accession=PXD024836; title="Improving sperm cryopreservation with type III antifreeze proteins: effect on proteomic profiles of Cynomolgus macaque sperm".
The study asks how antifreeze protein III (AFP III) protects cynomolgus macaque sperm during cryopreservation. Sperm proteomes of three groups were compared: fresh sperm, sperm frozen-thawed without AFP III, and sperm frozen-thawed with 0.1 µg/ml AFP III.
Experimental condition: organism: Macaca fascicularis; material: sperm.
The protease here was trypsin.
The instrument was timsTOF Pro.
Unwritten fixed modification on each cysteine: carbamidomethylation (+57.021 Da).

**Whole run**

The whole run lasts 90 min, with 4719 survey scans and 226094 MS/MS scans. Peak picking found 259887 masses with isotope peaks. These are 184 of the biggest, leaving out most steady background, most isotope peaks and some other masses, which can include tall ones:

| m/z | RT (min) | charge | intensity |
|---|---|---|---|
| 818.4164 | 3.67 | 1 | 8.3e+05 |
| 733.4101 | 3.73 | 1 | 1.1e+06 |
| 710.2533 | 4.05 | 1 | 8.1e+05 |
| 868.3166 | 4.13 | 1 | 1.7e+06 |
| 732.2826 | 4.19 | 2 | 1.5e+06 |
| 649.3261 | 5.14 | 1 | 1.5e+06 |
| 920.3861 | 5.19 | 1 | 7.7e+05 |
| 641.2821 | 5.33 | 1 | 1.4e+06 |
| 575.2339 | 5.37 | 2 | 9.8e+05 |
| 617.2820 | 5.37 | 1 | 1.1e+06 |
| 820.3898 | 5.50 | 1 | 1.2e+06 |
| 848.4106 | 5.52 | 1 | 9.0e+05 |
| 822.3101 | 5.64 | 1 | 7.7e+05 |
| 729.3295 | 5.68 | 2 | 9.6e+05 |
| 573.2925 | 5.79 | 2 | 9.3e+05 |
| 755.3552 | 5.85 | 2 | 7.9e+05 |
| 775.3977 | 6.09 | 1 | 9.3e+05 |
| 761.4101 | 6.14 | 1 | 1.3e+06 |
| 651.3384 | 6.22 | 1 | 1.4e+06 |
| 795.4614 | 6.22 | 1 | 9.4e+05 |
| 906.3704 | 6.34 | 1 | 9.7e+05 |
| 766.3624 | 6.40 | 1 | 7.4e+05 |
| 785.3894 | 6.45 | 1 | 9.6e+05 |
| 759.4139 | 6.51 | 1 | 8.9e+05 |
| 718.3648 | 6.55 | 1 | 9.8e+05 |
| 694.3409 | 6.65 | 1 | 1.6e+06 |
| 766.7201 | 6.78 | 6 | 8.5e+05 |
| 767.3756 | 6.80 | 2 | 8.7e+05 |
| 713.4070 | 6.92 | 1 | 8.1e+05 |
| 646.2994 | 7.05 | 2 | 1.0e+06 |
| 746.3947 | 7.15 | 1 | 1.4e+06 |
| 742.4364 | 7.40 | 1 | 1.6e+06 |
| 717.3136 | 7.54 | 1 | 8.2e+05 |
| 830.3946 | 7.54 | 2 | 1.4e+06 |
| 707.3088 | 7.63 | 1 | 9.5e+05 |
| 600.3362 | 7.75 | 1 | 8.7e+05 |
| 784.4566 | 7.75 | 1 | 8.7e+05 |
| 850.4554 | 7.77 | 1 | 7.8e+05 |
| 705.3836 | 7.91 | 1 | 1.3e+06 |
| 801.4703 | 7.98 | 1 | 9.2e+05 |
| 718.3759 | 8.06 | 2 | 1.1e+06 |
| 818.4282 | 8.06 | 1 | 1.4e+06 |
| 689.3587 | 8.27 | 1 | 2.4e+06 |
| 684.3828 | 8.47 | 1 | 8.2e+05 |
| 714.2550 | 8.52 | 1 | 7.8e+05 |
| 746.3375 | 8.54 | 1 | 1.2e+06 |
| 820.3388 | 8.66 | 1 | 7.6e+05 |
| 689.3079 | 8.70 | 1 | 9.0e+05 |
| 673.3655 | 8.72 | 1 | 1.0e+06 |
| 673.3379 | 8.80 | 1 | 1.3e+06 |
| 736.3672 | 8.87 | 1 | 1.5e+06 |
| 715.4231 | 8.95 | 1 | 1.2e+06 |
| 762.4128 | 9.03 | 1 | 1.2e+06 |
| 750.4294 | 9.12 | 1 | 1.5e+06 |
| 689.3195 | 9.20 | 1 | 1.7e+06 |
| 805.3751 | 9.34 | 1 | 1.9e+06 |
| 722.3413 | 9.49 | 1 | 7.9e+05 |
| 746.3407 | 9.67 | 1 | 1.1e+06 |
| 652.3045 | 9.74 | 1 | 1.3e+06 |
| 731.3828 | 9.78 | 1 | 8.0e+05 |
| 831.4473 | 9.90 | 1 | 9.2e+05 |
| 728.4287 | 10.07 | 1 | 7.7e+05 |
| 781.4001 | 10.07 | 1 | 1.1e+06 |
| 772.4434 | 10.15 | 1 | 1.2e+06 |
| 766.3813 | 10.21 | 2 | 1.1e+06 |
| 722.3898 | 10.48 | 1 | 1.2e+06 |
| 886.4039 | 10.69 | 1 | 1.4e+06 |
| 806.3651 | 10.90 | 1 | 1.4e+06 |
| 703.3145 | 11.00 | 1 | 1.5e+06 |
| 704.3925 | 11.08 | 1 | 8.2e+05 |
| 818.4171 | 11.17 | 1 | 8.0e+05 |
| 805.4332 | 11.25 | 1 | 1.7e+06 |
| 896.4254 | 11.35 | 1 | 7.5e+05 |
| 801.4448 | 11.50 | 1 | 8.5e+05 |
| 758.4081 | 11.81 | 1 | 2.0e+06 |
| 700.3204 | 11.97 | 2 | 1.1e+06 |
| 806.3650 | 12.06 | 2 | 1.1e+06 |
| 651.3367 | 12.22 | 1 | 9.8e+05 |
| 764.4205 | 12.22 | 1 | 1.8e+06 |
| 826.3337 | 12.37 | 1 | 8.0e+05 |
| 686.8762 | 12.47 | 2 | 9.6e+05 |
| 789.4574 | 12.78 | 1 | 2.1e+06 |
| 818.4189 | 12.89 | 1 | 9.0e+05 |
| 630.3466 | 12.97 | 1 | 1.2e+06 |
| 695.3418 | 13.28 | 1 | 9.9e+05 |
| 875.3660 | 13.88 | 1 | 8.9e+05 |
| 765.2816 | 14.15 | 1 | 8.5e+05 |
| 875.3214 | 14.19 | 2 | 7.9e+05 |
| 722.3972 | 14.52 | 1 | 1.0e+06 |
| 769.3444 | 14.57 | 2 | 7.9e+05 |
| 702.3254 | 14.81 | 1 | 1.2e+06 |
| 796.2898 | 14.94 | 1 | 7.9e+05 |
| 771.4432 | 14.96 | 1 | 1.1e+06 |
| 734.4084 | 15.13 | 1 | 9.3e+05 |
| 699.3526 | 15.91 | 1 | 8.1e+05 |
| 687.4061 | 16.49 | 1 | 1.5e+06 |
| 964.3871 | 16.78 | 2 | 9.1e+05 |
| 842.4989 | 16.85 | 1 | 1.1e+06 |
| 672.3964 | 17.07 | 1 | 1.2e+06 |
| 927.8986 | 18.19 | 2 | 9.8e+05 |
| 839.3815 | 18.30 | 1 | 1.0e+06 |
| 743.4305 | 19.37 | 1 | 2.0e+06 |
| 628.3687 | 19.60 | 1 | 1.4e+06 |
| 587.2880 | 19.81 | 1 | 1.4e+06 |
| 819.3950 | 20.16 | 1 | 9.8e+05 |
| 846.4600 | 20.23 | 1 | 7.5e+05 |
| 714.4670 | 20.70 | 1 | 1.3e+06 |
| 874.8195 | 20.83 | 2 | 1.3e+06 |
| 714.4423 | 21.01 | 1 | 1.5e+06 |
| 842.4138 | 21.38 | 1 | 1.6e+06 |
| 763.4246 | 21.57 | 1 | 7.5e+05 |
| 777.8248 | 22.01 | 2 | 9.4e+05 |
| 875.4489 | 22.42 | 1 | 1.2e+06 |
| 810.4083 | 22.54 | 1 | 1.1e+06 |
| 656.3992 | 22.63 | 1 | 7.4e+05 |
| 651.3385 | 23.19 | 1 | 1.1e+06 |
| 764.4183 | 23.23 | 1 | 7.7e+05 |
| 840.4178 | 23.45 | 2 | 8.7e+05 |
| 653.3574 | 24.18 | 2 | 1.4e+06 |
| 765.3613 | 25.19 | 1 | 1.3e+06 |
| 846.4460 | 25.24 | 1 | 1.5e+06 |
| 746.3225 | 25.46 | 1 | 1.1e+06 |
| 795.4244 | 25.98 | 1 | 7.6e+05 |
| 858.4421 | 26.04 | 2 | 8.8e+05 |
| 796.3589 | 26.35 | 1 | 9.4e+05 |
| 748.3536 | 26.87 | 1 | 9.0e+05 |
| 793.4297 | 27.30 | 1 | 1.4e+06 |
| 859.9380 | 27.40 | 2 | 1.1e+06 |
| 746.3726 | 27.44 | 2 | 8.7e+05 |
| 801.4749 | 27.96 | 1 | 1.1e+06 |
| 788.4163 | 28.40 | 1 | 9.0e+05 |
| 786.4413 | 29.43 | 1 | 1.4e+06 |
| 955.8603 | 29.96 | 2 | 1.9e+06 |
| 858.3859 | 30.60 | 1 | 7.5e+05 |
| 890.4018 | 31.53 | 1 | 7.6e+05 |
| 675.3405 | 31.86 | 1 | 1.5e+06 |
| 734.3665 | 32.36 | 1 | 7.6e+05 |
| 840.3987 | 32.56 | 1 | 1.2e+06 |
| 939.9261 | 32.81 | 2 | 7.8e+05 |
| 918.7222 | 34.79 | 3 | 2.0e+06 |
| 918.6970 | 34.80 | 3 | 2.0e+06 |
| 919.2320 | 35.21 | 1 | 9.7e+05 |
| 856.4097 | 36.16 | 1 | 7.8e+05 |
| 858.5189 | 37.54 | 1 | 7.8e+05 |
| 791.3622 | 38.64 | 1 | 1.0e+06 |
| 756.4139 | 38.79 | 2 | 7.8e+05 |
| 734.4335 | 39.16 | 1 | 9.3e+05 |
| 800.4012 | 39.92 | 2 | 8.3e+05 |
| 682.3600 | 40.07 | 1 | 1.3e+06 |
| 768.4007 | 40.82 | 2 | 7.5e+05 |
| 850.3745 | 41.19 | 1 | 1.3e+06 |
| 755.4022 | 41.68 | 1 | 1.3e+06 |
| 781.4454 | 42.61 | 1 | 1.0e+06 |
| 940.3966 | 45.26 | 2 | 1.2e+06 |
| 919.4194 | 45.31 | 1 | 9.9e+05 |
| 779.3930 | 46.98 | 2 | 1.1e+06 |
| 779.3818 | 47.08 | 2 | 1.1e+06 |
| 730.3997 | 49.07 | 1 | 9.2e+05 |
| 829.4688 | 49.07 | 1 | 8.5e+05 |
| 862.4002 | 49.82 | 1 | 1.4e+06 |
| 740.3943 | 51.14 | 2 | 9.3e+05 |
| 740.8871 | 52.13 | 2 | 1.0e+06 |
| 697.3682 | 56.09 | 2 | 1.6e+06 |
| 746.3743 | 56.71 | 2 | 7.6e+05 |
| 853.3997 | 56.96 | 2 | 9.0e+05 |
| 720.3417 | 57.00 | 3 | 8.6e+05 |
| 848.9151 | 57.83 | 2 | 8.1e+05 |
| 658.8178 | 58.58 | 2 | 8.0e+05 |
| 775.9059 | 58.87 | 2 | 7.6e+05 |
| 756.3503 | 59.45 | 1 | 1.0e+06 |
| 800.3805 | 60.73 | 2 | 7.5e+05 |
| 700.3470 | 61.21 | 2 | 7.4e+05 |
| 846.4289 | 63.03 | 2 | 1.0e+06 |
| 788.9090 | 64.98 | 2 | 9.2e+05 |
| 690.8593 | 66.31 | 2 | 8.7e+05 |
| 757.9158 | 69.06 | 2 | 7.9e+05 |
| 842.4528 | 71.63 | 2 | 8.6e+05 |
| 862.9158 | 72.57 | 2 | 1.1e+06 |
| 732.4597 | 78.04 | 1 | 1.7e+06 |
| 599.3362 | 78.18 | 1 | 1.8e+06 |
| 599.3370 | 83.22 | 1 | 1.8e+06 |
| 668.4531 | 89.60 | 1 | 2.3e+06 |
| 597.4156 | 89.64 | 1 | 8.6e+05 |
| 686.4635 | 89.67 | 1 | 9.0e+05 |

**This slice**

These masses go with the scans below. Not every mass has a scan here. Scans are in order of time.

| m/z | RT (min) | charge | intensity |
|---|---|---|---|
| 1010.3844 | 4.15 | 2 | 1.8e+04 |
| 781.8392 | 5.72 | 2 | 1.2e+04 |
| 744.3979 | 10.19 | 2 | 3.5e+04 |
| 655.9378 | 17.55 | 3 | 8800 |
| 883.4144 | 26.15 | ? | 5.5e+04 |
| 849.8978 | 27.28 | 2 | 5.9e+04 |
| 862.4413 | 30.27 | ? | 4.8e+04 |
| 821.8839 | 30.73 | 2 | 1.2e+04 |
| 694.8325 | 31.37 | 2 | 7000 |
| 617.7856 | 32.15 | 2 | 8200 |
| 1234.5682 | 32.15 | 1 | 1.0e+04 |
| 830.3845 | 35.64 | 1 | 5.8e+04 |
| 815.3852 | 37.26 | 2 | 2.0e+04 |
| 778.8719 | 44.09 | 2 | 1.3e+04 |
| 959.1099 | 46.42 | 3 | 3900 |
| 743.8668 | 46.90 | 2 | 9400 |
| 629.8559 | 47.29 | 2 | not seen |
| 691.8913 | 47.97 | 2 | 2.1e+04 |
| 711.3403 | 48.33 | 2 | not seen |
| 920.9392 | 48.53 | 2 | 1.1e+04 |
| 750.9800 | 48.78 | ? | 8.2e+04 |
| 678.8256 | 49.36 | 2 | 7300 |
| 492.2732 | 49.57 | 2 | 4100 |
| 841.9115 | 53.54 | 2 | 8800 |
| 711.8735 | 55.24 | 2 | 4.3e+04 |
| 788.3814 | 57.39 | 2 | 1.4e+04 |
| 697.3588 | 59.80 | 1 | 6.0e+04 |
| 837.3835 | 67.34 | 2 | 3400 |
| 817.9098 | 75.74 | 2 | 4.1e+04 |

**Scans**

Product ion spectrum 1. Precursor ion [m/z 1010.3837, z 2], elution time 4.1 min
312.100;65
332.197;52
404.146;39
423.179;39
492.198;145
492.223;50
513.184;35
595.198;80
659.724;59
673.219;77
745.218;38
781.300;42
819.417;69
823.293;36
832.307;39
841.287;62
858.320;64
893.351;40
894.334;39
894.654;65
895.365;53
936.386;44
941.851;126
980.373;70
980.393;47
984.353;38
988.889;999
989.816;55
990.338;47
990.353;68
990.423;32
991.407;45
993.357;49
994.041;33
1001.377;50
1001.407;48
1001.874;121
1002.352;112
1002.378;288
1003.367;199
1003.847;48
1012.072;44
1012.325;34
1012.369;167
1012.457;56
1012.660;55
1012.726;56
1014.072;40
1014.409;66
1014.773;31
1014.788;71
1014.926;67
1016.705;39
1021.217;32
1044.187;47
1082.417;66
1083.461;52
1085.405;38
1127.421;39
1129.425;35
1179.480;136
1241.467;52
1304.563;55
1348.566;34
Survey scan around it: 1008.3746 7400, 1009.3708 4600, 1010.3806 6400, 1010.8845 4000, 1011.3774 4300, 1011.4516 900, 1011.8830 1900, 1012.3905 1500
Fragment matches:
893.351: y7
1179.480: y9 +K[Carbamyl]D
941.851: y15(2+)
513.184: b4
673.219: b5 +C
1127.421: b9
1241.467: b10 +N
823.293: b7-18
1001.377: p-18(2+)
1001.874: p-17(2+)
1002.378: p-17(2+) iso1
What it could be:
  HSQCCPAK[Carbamyl]DNQCCPSK | 0.35
  none of these | 0.65

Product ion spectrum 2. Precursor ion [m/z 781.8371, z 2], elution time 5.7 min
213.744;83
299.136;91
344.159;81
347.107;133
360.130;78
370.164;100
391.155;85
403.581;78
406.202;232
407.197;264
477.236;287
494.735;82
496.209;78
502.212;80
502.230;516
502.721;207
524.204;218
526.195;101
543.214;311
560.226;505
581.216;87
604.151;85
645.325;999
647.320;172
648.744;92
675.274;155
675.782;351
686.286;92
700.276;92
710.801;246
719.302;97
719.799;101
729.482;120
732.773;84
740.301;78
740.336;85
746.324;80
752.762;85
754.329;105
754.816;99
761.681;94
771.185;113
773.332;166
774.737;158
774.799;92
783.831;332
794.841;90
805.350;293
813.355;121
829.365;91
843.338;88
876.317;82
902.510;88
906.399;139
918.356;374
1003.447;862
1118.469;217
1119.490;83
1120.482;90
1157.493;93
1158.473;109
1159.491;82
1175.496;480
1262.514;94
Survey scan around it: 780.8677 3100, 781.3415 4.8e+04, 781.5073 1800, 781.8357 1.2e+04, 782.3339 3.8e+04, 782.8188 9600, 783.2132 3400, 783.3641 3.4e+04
Fragment matches:
406.202: y4
477.236: y5 +A
645.325: y7 +PA
805.350: y8 +C
906.399: y9 +T
1003.447: y10 +P
502.230: y10(2+)
1118.469: y11 +D
1175.496: y12 +G
1262.514: y13 +S
675.274: y14(2+) +S
710.801: y15(2+) +A
746.324: y16(2+) +A
560.226: b7
918.356: b10 +PTC
1157.493: b13 +PAA
1158.473: y12-17
370.164: b5-18
740.301: b9-18
773.332: p-17(2+)
What it could be:
  AAASSGDPTCPAAGSSR | 0.99

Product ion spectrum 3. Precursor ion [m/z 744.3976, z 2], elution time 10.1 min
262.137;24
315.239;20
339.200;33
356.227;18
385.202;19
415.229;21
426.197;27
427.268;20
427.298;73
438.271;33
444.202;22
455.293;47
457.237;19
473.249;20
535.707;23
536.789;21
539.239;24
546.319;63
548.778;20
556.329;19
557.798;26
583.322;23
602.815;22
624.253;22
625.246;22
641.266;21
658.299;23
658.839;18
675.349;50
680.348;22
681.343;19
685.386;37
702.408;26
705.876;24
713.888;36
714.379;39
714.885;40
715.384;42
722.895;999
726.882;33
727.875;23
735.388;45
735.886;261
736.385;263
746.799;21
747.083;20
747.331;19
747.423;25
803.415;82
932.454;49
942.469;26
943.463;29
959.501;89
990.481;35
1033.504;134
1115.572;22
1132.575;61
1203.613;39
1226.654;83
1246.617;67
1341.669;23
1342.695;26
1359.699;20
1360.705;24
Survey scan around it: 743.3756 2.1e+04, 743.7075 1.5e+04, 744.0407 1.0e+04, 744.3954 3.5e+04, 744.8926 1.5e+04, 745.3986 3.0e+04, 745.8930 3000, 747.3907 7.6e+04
Fragment matches:
262.137: y2 +DK
546.319: y4 +K[Carbamyl]I
803.415: y6 +QE
932.454: y7 +E
1033.504: y8 +T
1132.575: y9 +V
1246.617: y10 +N
1359.699: y11 +L
680.348: y11(2+)
356.227: b3 +KLN
455.293: b4 +V
685.386: b6 +TE
942.469: b8 +QE
1226.654: b10 +K[Carbamyl]I
339.200: b3-17
438.271: b4-17
548.778: b9-17(2+)
427.298: a4
735.388: p-18(2+)
735.886: p-17(2+)
444.202: internal NVTE
736.385: p-17(2+) iso1
1360.705: y11 iso1
What it could be:
  KLNVTEQEK[Carbamyl]IDK | 0.90

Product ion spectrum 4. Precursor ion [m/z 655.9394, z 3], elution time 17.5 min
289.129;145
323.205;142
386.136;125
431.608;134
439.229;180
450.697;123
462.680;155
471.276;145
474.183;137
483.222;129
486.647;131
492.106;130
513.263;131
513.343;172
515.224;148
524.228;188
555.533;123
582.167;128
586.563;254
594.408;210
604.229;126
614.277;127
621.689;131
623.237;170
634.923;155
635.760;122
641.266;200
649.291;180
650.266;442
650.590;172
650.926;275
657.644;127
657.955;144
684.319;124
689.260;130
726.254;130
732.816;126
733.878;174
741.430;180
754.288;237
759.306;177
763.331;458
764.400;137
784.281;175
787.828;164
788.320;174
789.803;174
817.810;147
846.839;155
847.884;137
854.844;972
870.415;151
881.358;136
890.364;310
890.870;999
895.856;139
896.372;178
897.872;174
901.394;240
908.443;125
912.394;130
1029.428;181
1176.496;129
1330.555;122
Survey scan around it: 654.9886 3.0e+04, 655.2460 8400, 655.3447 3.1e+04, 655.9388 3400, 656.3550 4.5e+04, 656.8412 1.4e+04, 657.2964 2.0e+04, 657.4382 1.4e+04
Fragment matches:
649.291: y5
763.331: y6 +N
450.697: y7(2+) +H
1029.428: y8 +E
515.224: y8(2+)
1176.496: y9 +F
732.816: y11(2+) +CK
854.844: y13(2+) +DE
890.364: y14(2+) +A
788.320: y12-18(2+)
881.358: y14-18(2+)
650.266: p-17(3+)
What it could be:
  WADECKFEHNNCLDK | 0.99

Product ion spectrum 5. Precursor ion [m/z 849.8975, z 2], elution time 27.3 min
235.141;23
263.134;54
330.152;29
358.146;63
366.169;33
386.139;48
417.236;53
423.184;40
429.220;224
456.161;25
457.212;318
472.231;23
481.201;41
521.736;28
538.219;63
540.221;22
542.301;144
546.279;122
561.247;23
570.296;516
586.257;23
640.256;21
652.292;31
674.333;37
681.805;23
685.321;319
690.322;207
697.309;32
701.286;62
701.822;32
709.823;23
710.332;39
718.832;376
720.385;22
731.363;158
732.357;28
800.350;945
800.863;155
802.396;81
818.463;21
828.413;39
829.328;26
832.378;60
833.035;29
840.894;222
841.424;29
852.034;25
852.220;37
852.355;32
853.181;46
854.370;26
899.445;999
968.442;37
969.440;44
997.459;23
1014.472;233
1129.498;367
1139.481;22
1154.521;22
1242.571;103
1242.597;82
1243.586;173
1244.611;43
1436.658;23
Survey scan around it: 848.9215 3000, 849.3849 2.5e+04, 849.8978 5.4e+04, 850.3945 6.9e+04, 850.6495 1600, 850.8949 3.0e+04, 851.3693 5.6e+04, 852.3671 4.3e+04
Fragment matches:
417.236: y3 +IER
546.279: y4 +E
674.333: y5 +Q
731.363: y6 +G
802.396: y7 +A
899.445: y8 +P
1014.472: y9 +D
1129.498: y10 +D
1242.571: y11 +L
690.322: y12(2+) +H
1436.658: y13 +G
718.832: y13(2+)
263.134: b2 +VY
457.212: b4 +GH
570.296: b5 +L
685.321: b6 +D
800.350: b7 +D
968.442: b9 +PA
681.805: y12-17(2+)
709.823: y13-18(2+)
235.141: a2
429.220: a4
542.301: a5
840.894: p-18(2+)
358.146: internal YGH
481.201: internal HLDD
969.440: b9 iso1
What it could be:
  VYGHLDDPAGQEIER | 0.99

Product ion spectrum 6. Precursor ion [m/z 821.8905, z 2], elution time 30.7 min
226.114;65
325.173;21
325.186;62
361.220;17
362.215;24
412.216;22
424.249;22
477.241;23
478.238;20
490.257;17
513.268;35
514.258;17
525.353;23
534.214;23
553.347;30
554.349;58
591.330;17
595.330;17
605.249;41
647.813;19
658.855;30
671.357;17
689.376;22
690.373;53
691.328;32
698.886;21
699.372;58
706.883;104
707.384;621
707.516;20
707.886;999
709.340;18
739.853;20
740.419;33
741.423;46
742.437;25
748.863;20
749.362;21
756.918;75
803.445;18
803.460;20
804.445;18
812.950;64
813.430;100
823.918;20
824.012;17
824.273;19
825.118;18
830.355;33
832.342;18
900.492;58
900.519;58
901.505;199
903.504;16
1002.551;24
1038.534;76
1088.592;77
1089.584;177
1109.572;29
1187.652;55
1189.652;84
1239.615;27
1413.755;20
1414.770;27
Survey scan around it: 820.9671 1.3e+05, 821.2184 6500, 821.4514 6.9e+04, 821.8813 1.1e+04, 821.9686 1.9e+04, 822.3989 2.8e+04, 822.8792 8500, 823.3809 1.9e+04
Fragment matches:
813.430: y6
1038.534: y8 +PQ
1109.572: y9 +A
534.214: b4
605.249: b5 +A
830.355: b7 +PQ
739.853: y12-17(2+)
What it could be:
  FQEEAPQPHYQLR | 0.25
  none of these | 0.75

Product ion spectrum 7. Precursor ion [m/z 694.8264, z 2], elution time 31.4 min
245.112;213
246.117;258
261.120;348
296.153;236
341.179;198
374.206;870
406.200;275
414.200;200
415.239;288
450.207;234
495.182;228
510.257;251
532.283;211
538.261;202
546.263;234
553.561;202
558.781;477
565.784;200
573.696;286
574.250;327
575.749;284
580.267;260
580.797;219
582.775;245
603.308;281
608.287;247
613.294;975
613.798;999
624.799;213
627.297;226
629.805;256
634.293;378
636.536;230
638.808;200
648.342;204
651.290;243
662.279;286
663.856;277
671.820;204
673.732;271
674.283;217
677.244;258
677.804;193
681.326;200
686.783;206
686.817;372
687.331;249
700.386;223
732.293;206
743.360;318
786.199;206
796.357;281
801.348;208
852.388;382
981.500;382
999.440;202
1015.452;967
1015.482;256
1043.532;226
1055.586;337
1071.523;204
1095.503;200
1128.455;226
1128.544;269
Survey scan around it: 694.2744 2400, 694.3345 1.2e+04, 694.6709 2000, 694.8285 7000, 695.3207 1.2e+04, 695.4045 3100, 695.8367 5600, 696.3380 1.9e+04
Fragment matches:
245.112: y2 +PE
852.388: y7
1015.452: y8 +Y
1128.544: y9 +I
613.294: y10(2+) +P
261.120: b2 +YP
374.206: b3 +I
613.798: y10(2+) iso1
What it could be:
  YPIYGVQWHPE | 0.99

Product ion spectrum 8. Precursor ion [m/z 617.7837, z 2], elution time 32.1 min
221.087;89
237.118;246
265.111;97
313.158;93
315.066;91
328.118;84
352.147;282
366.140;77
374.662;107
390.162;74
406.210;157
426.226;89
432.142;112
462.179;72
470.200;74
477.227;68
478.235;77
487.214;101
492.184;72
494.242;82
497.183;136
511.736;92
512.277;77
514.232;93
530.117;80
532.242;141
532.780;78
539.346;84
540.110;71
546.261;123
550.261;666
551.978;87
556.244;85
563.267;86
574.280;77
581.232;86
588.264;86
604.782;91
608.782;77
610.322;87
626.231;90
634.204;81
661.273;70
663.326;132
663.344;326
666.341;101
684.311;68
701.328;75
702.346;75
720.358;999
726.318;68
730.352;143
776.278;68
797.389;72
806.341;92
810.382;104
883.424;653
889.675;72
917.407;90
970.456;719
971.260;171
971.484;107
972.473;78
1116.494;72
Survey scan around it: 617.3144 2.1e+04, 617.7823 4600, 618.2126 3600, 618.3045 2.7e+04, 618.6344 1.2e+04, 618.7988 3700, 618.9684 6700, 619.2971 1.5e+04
Fragment matches:
406.210: y3 +CVK
550.261: y5 +GS
663.344: y6 +L
720.358: y7 +G
883.424: y8 +Y
970.456: y9 +S
265.111: b2 +TY
352.147: b3 +S
532.242: y5-18
702.346: y7-18
477.227: y9-17(2+)
1116.494: y10-17
237.118: a2
608.782: p-18(2+)
What it could be:
  TYSYGLGSCVK | 0.99

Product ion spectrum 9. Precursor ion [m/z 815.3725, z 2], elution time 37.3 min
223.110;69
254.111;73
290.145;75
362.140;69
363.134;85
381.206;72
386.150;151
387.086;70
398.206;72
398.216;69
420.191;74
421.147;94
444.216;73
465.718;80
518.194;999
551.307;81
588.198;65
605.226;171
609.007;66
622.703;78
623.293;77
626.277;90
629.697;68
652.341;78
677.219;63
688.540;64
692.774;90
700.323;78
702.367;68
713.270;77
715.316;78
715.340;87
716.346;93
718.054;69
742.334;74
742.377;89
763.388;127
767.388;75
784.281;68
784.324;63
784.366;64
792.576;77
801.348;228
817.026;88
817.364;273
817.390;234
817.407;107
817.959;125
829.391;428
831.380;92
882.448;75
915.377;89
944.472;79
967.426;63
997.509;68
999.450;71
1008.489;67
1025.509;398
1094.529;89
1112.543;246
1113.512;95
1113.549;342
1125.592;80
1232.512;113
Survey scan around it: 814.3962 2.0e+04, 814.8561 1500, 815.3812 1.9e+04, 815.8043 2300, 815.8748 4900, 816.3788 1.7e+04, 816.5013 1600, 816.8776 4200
Fragment matches:
421.147: y3 +CQN
518.194: y4 +P
605.226: y5 +S
801.348: y7 +PV
915.377: y8 +N
1232.512: y11 +GPY
398.216: b3 +HFL
715.340: b6 +GPY
829.391: b7 +N
1025.509: b9 +PV
1112.543: b10 +S
588.198: y5-17
784.324: y7-17
1008.489: b9-17
1094.529: b10-18
997.509: a9
What it could be:
  HFLGPYNPVSPCQN | 0.85
  none of these | 0.15

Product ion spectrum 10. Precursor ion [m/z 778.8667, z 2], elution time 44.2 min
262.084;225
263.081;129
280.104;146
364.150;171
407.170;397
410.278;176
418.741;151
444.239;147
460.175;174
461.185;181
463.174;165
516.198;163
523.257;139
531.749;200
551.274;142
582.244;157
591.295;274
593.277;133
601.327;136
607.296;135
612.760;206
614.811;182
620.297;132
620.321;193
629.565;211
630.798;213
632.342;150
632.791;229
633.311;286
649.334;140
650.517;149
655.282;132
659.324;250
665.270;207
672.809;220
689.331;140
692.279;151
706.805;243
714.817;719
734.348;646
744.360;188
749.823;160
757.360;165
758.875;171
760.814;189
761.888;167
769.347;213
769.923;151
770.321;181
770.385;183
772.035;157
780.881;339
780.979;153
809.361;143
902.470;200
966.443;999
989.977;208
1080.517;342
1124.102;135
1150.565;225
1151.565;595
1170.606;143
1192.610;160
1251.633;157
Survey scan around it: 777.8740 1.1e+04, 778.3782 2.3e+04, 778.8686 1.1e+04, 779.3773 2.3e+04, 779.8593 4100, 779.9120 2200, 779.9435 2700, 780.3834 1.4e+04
Fragment matches:
523.257: y5
620.321: y6 +P
734.348: y7 +N
966.443: y9 +TM
1150.565: y11 +AI
407.170: b3 +CFV
591.295: b5 +AI
531.749: y10-17(2+)
What it could be:
  CFVAITMNPGYAGR | 0.70
  none of these | 0.30

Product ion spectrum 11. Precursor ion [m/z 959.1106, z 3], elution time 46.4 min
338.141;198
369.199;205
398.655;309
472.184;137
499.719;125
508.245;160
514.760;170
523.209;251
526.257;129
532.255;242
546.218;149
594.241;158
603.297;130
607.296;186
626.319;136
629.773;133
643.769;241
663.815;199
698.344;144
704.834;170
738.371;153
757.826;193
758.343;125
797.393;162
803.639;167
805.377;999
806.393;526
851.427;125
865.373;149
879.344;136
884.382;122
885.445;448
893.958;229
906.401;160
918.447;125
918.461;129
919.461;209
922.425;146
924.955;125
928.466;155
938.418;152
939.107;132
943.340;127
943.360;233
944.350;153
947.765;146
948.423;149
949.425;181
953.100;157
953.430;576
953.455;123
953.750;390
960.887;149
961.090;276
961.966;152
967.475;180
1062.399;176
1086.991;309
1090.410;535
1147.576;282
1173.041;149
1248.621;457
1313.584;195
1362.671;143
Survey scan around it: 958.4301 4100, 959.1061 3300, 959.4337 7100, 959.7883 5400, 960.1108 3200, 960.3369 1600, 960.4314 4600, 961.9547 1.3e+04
Fragment matches:
369.199: y3 +GHR
532.255: y4 +Y
603.297: y5 +A
805.377: y7 +TT
918.461: y8 +I
1147.576: y10 +TQ
1248.621: y11 +T
1362.671: y12 +N
738.371: y13(2+) +I
338.141: b3 +[Acetyl]-AHS
943.360: b8
472.184: b8(2+)
1090.410: b9 +F
594.241: b10(2+) +P
643.769: b11(2+) +V
514.760: y9-18(2+)
398.655: b7-18(2+)
906.401: b16-18(2+)
953.100: p-18(3+)
953.455: p-17(3+)
What it could be:
  [Acetyl]-AHSQNSM[Oxidation]EFPVNINTTQITTAYGHR | 0.99

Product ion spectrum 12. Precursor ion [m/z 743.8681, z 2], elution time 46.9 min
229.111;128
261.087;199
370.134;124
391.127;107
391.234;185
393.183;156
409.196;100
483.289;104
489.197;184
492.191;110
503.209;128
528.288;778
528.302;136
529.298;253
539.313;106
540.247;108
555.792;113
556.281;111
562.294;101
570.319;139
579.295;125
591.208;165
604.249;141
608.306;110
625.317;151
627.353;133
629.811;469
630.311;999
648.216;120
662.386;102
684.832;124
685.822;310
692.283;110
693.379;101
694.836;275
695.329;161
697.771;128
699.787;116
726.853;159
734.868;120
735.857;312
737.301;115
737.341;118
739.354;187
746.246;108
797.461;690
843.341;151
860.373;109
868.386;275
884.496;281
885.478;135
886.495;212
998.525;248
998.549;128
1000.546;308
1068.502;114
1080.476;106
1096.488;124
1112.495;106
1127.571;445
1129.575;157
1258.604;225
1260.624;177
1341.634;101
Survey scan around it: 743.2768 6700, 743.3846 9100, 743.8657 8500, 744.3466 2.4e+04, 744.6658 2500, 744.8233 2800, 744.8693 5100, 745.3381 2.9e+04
Fragment matches:
391.234: y3 +MLK
528.302: y4 +H
627.353: y5 +V
797.461: y7 +GL
884.496: y8 +S
998.549: y9 +N
1127.571: y10 +E
1258.604: y11 +M
629.811: y11(2+)
229.111: b2 +VE
489.197: b4 +ME
860.373: b8
1096.488: b10 +VH
555.792: y10-17(2+)
685.822: y12-17(2+)
843.341: b8-17
540.247: b10-17(2+)
1068.502: a10
734.868: p-18(2+)
What it could be:
  VEMENSGLVHMLK | 0.99

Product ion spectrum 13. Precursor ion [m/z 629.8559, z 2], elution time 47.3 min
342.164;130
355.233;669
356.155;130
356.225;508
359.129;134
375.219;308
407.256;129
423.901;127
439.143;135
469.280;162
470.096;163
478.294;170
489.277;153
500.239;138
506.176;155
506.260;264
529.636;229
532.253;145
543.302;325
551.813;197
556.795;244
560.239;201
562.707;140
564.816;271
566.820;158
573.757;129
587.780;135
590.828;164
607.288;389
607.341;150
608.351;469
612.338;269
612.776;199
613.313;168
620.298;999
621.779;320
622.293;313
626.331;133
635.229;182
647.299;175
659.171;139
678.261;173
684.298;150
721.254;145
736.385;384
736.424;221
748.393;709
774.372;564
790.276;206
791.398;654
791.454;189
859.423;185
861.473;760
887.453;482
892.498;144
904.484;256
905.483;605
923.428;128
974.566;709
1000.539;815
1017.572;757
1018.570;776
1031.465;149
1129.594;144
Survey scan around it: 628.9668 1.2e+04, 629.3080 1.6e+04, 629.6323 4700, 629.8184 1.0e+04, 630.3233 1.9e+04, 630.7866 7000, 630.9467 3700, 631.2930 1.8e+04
Fragment matches:
375.219: y3 +LDK
506.260: y4 +M
620.298: y5 +N
791.398: y6 +K[Carbamyl]
904.484: y7 +I
1017.572: y8 +L
355.233: b3 +IQL
556.795: b9(2+)
774.372: y6-17
887.453: y7-17
1000.539: y8-17
564.816: y9-17(2+)
736.424: b6-17
1018.570: y8 iso1
What it could be:
  IQLIK[Carbamyl]NMLDK | 0.90

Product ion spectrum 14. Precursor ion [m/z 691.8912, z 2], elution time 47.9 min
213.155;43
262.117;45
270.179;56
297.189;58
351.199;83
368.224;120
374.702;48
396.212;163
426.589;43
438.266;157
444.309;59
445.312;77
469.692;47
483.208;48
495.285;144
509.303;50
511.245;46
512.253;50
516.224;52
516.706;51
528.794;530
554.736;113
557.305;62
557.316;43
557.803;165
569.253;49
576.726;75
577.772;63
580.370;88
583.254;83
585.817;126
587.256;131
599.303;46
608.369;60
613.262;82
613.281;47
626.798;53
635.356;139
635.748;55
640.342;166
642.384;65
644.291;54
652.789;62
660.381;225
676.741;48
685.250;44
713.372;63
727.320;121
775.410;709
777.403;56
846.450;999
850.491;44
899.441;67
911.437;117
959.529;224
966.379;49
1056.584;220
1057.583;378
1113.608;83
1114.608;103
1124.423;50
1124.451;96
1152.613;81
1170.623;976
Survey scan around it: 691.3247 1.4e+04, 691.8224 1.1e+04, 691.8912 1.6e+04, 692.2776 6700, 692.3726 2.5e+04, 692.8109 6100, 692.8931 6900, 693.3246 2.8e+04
Fragment matches:
444.309: y4
660.381: y6 +TD
775.410: y7 +D
846.450: y8 +A
959.529: y9 +L
1056.584: y10 +P
528.794: y10(2+)
1113.608: y11 +G
557.316: y11(2+)
1170.623: y12 +G
585.817: y12(2+)
635.356: y13(2+) +V
213.155: b2 +LV
270.179: b3 +G
608.369: b7
642.384: y6-18
1152.613: y12-18
613.281: internal PLADTD
1114.608: y11 iso1
What it could be:
  LVGGPLADTDIALK | 0.99

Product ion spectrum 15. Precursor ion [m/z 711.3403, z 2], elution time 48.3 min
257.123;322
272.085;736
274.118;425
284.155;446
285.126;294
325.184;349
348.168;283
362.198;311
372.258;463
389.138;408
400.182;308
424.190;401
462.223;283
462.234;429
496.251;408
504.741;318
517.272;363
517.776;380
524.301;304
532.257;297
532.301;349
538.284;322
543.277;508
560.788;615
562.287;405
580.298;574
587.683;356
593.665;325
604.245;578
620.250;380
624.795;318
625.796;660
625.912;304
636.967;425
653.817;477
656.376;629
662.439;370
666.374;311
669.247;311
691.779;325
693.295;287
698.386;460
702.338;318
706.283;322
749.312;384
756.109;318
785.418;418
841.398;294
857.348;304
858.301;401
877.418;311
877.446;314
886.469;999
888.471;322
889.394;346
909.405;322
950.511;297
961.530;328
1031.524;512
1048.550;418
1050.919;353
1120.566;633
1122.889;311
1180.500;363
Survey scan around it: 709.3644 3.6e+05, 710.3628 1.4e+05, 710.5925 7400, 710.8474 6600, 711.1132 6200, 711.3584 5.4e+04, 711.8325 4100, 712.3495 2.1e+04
Fragment matches:
372.258: y3 +KPK
656.376: y5 +HF
785.418: y6 +E
886.469: y7 +T
517.272: y8(2+) +F
1120.566: y9 +S
560.788: y9(2+)
653.817: y10(2+) +W
389.138: b3 +DWS
274.118: a2
702.338: p-18(2+)
517.776: y8(2+) iso1
What it could be:
  DWSFTEHFKPK | 0.98

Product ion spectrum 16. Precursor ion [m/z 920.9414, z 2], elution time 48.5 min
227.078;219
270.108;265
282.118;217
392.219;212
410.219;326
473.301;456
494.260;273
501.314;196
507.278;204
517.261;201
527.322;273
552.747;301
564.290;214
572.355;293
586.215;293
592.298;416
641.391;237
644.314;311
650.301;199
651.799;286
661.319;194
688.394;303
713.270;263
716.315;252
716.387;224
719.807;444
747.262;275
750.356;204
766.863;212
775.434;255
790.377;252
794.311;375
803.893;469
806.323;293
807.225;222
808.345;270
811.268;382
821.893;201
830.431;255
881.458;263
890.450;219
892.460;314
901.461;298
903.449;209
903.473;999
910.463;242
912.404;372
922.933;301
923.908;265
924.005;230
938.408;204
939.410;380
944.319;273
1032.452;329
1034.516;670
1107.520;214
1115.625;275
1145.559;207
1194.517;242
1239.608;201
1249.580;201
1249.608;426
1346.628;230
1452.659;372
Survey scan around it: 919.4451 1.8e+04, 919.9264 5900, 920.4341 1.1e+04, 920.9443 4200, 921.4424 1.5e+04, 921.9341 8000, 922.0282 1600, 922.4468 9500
Fragment matches:
473.301: y4
903.473: y8
1034.516: y9 +M
1249.608: y11 +SQ
592.298: b5
1145.559: y10-17
661.319: b6-18
What it could be:
  ILYDSSQMESDVNVLK | 0.90

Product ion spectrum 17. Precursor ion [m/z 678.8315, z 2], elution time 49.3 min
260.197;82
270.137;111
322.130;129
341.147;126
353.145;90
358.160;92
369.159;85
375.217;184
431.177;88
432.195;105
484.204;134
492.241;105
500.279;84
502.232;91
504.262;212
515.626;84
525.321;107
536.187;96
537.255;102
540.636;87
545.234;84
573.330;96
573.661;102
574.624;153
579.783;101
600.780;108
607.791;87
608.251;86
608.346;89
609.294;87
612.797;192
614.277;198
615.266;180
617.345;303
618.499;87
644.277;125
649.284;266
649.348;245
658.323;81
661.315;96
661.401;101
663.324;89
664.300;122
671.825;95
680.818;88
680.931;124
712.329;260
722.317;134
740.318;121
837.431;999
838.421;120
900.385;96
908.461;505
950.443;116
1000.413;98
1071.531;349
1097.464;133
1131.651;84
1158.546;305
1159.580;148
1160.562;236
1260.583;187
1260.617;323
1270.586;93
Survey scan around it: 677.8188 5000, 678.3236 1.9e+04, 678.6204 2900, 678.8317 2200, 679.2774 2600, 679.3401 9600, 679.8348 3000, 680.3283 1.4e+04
Fragment matches:
260.197: y2 +LK
375.217: y3 +D
504.262: y4 +E
617.345: y5 +I
837.431: y7 +GY
908.461: y8 +A
1071.531: y9 +Y
1158.546: y10 +S
579.783: y10(2+)
740.318: b7
1097.464: b10 +IED
502.232: b5-18
722.317: b7-18
712.329: a7
358.160: internal IED
What it could be:
  PTSYAGYIEDLK | 0.99

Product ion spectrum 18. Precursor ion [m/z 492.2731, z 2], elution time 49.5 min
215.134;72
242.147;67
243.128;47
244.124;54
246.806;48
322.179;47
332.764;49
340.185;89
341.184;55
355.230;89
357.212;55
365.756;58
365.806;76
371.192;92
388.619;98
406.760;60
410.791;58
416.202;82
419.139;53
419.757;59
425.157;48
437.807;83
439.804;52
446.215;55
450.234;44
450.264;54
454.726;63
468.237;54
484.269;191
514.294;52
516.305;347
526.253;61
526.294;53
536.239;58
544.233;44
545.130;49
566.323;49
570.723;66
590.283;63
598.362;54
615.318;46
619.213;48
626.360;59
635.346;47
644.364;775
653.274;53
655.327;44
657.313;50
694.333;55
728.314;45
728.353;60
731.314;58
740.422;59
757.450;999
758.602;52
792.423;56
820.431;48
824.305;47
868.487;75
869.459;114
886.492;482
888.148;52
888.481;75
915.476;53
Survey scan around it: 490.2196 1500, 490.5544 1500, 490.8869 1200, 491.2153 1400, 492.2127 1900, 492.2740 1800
Fragment matches:
516.305: y4
644.364: y5 +Q
757.450: y6 +L
886.492: y7 +E
340.185: b3 +PEL
468.237: b4 +Q
626.360: y5-18
740.422: y6-17
868.487: y7-18
869.459: y7-17
322.179: b3-18
450.234: b4-18
792.423: b7-17
242.147: internal LQ
355.230: internal LQL
484.269: internal ELQL
What it could be:
  PELQLVER | 0.95

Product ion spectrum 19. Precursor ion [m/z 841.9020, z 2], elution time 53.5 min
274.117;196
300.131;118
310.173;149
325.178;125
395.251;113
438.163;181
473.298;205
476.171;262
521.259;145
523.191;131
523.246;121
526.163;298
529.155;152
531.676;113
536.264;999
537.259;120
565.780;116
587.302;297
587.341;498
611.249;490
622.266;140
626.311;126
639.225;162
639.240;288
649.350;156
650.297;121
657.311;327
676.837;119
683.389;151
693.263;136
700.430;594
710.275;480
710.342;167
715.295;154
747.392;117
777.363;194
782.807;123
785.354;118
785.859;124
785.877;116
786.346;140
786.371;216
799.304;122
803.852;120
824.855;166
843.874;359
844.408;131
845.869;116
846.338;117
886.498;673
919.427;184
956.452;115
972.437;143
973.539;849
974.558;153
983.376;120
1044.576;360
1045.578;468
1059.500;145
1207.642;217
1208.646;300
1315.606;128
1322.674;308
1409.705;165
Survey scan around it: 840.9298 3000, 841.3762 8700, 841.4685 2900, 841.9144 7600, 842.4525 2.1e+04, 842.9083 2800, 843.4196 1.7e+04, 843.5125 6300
Fragment matches:
473.298: y5
587.341: y6 +N
700.430: y7 +I
886.498: y8 +W
973.539: y9 +S
1044.576: y10 +A
1207.642: y11 +Y
1322.674: y12 +D
1409.705: y13 +S
785.354: y14(2+) +C
274.117: b2 +LC
476.171: b4 +SD
639.240: b5 +Y
710.275: b6 +A
983.376: b8 +SW
611.249: a5
785.859: y14(2+) iso1
1045.578: y10 iso1
1208.646: y11 iso1
What it could be:
  LCSDYASWINGAVVK | 0.99

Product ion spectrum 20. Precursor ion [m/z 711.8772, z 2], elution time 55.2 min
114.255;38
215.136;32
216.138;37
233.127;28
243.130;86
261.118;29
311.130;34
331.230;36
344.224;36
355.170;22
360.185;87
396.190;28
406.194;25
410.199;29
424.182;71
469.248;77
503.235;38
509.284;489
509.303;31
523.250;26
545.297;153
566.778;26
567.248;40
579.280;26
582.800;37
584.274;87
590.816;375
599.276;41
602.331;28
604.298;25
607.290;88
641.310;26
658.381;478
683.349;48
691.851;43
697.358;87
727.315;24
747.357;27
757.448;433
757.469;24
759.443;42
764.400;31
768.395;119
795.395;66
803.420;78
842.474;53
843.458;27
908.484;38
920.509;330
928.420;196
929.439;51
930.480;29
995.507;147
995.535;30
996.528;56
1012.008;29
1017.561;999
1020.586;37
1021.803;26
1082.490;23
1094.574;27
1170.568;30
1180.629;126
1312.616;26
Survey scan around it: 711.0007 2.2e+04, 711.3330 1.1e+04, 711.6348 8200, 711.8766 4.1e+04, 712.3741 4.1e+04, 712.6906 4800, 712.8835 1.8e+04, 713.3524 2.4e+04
Fragment matches:
545.297: y4
658.381: y5 +I
757.448: y6 +V
920.509: y7 +Y
1017.561: y8 +P
509.284: y8(2+)
1180.629: y9 +Y
590.816: y9(2+)
243.130: b2 +EI
406.194: b3 +Y
747.357: b6-18
215.136: a2
360.185: internal PYV
424.182: internal YPY
523.250: internal YPYV
What it could be:
  EIYPYVIQELR | 0.99

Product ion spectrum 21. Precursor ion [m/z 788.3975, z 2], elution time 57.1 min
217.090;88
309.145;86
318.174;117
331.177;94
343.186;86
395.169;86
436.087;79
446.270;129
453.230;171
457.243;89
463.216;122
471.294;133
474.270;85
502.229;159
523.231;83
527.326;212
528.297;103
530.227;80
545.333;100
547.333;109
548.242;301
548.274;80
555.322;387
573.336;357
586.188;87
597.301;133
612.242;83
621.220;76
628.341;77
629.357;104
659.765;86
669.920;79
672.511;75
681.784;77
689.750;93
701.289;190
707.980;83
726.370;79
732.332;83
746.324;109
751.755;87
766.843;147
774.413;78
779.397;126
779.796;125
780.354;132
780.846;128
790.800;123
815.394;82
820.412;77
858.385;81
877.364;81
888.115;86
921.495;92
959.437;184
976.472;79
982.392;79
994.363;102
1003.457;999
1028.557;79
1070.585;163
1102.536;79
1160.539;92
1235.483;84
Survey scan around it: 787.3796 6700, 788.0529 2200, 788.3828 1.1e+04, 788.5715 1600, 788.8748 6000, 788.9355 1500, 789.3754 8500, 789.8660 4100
Fragment matches:
548.242: y5
1003.457: y10
502.229: y10(2+)
1102.536: y11 +V
474.270: b5
573.336: b6 +V
1028.557: b11
530.227: y5-18
555.322: b6-18
446.270: a5
779.397: p-18(2+)
What it could be:
  GVLFGVPGAFT[Dehydrated]PGCSK | 0.30
  none of these | 0.70

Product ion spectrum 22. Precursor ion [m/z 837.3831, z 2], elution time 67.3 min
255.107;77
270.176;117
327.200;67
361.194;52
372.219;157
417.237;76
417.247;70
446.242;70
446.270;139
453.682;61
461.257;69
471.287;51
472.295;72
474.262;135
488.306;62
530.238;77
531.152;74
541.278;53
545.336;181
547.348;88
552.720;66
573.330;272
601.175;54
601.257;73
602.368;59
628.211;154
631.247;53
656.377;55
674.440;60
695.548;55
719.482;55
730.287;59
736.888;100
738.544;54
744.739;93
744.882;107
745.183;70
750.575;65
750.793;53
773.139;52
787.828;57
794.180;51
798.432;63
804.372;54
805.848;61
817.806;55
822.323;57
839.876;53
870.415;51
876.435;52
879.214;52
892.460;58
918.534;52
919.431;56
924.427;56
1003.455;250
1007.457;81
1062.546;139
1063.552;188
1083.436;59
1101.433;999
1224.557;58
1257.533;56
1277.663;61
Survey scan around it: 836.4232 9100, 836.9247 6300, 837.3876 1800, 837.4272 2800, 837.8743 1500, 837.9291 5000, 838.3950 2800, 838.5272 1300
Fragment matches:
531.152: y4
628.211: y5 +P
1101.433: y10
1257.533: y12 +GV
270.176: b3 +GVL
417.247: b4 +F
474.262: b5 +G
573.330: b6 +V
798.432: b9 +PGA
530.238: y5-98
1003.455: y10-98
1083.436: y10-18
446.270: a5
545.336: a6
What it could be:
  GVLFGVPGAFTPGCS[Phospho]K | 0.75
  none of these | 0.25

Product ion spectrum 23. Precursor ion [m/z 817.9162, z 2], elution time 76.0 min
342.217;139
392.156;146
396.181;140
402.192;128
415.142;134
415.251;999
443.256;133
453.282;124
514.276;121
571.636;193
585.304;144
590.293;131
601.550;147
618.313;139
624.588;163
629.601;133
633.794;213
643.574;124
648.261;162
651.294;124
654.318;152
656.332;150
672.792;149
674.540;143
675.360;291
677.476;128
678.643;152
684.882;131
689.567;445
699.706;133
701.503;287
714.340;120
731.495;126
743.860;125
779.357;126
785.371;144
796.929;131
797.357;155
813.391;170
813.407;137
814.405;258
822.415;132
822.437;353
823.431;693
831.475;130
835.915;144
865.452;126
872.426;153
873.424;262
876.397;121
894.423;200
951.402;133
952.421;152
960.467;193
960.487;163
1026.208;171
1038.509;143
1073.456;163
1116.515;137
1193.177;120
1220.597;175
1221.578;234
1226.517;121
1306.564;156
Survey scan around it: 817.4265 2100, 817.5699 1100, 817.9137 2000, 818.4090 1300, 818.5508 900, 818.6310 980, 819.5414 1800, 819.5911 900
Fragment matches:
415.251: y4
675.360: y6 +PY
822.437: y7 +F
714.340: b7
813.407: b8 +V
960.487: b9 +F
1220.597: b11 +PY
What it could be:
  GQLATDQVFPYPSVL | 0.70
  none of these | 0.30

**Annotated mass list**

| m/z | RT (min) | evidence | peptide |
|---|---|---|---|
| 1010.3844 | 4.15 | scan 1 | HSQCCPAK[Carbamyl]DNQCCPSK (only a guess) |
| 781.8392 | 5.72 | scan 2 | AAASSGDPTCPAAGSSR |
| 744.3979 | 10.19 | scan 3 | KLNVTEQEK[Carbamyl]IDK |
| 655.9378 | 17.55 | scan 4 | WADECKFEHNNCLDK |
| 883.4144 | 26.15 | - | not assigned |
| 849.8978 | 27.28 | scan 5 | VYGHLDDPAGQEIER |
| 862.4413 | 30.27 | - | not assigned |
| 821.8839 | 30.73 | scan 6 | FQEEAPQPHYQLR (only a guess) |
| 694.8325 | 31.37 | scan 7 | YPIYGVQWHPE |
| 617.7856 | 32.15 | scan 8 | TYSYGLGSCVK |
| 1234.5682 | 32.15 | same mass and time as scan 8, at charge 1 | TYSYGLGSCVK |
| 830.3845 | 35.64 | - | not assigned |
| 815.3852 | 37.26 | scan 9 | HFLGPYNPVSPCQN |
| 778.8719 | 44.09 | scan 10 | CFVAITMNPGYAGR (uncertain) |
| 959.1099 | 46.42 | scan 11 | [Acetyl]-AHSQNSM[Oxidation]EFPVNINTTQITTAYGHR |
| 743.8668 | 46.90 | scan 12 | VEMENSGLVHMLK |
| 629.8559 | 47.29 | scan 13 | IQLIK[Carbamyl]NMLDK |
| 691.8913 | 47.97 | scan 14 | LVGGPLADTDIALK |
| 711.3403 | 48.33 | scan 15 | DWSFTEHFKPK |
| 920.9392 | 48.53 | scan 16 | ILYDSSQMESDVNVLK |
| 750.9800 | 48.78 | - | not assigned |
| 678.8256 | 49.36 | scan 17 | PTSYAGYIEDLK |
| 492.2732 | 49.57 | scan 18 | PELQLVER |
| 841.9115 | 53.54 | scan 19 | LCSDYASWINGAVVK |
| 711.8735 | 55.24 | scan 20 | EIYPYVIQELR |
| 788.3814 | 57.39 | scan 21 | GVLFGVPGAFT[Dehydrated]PGCSK (only a guess) |
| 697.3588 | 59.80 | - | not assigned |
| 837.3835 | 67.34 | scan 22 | GVLFGVPGAFTPGCS[Phospho]K (uncertain) |
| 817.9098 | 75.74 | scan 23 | GQLATDQVFPYPSVL (uncertain) |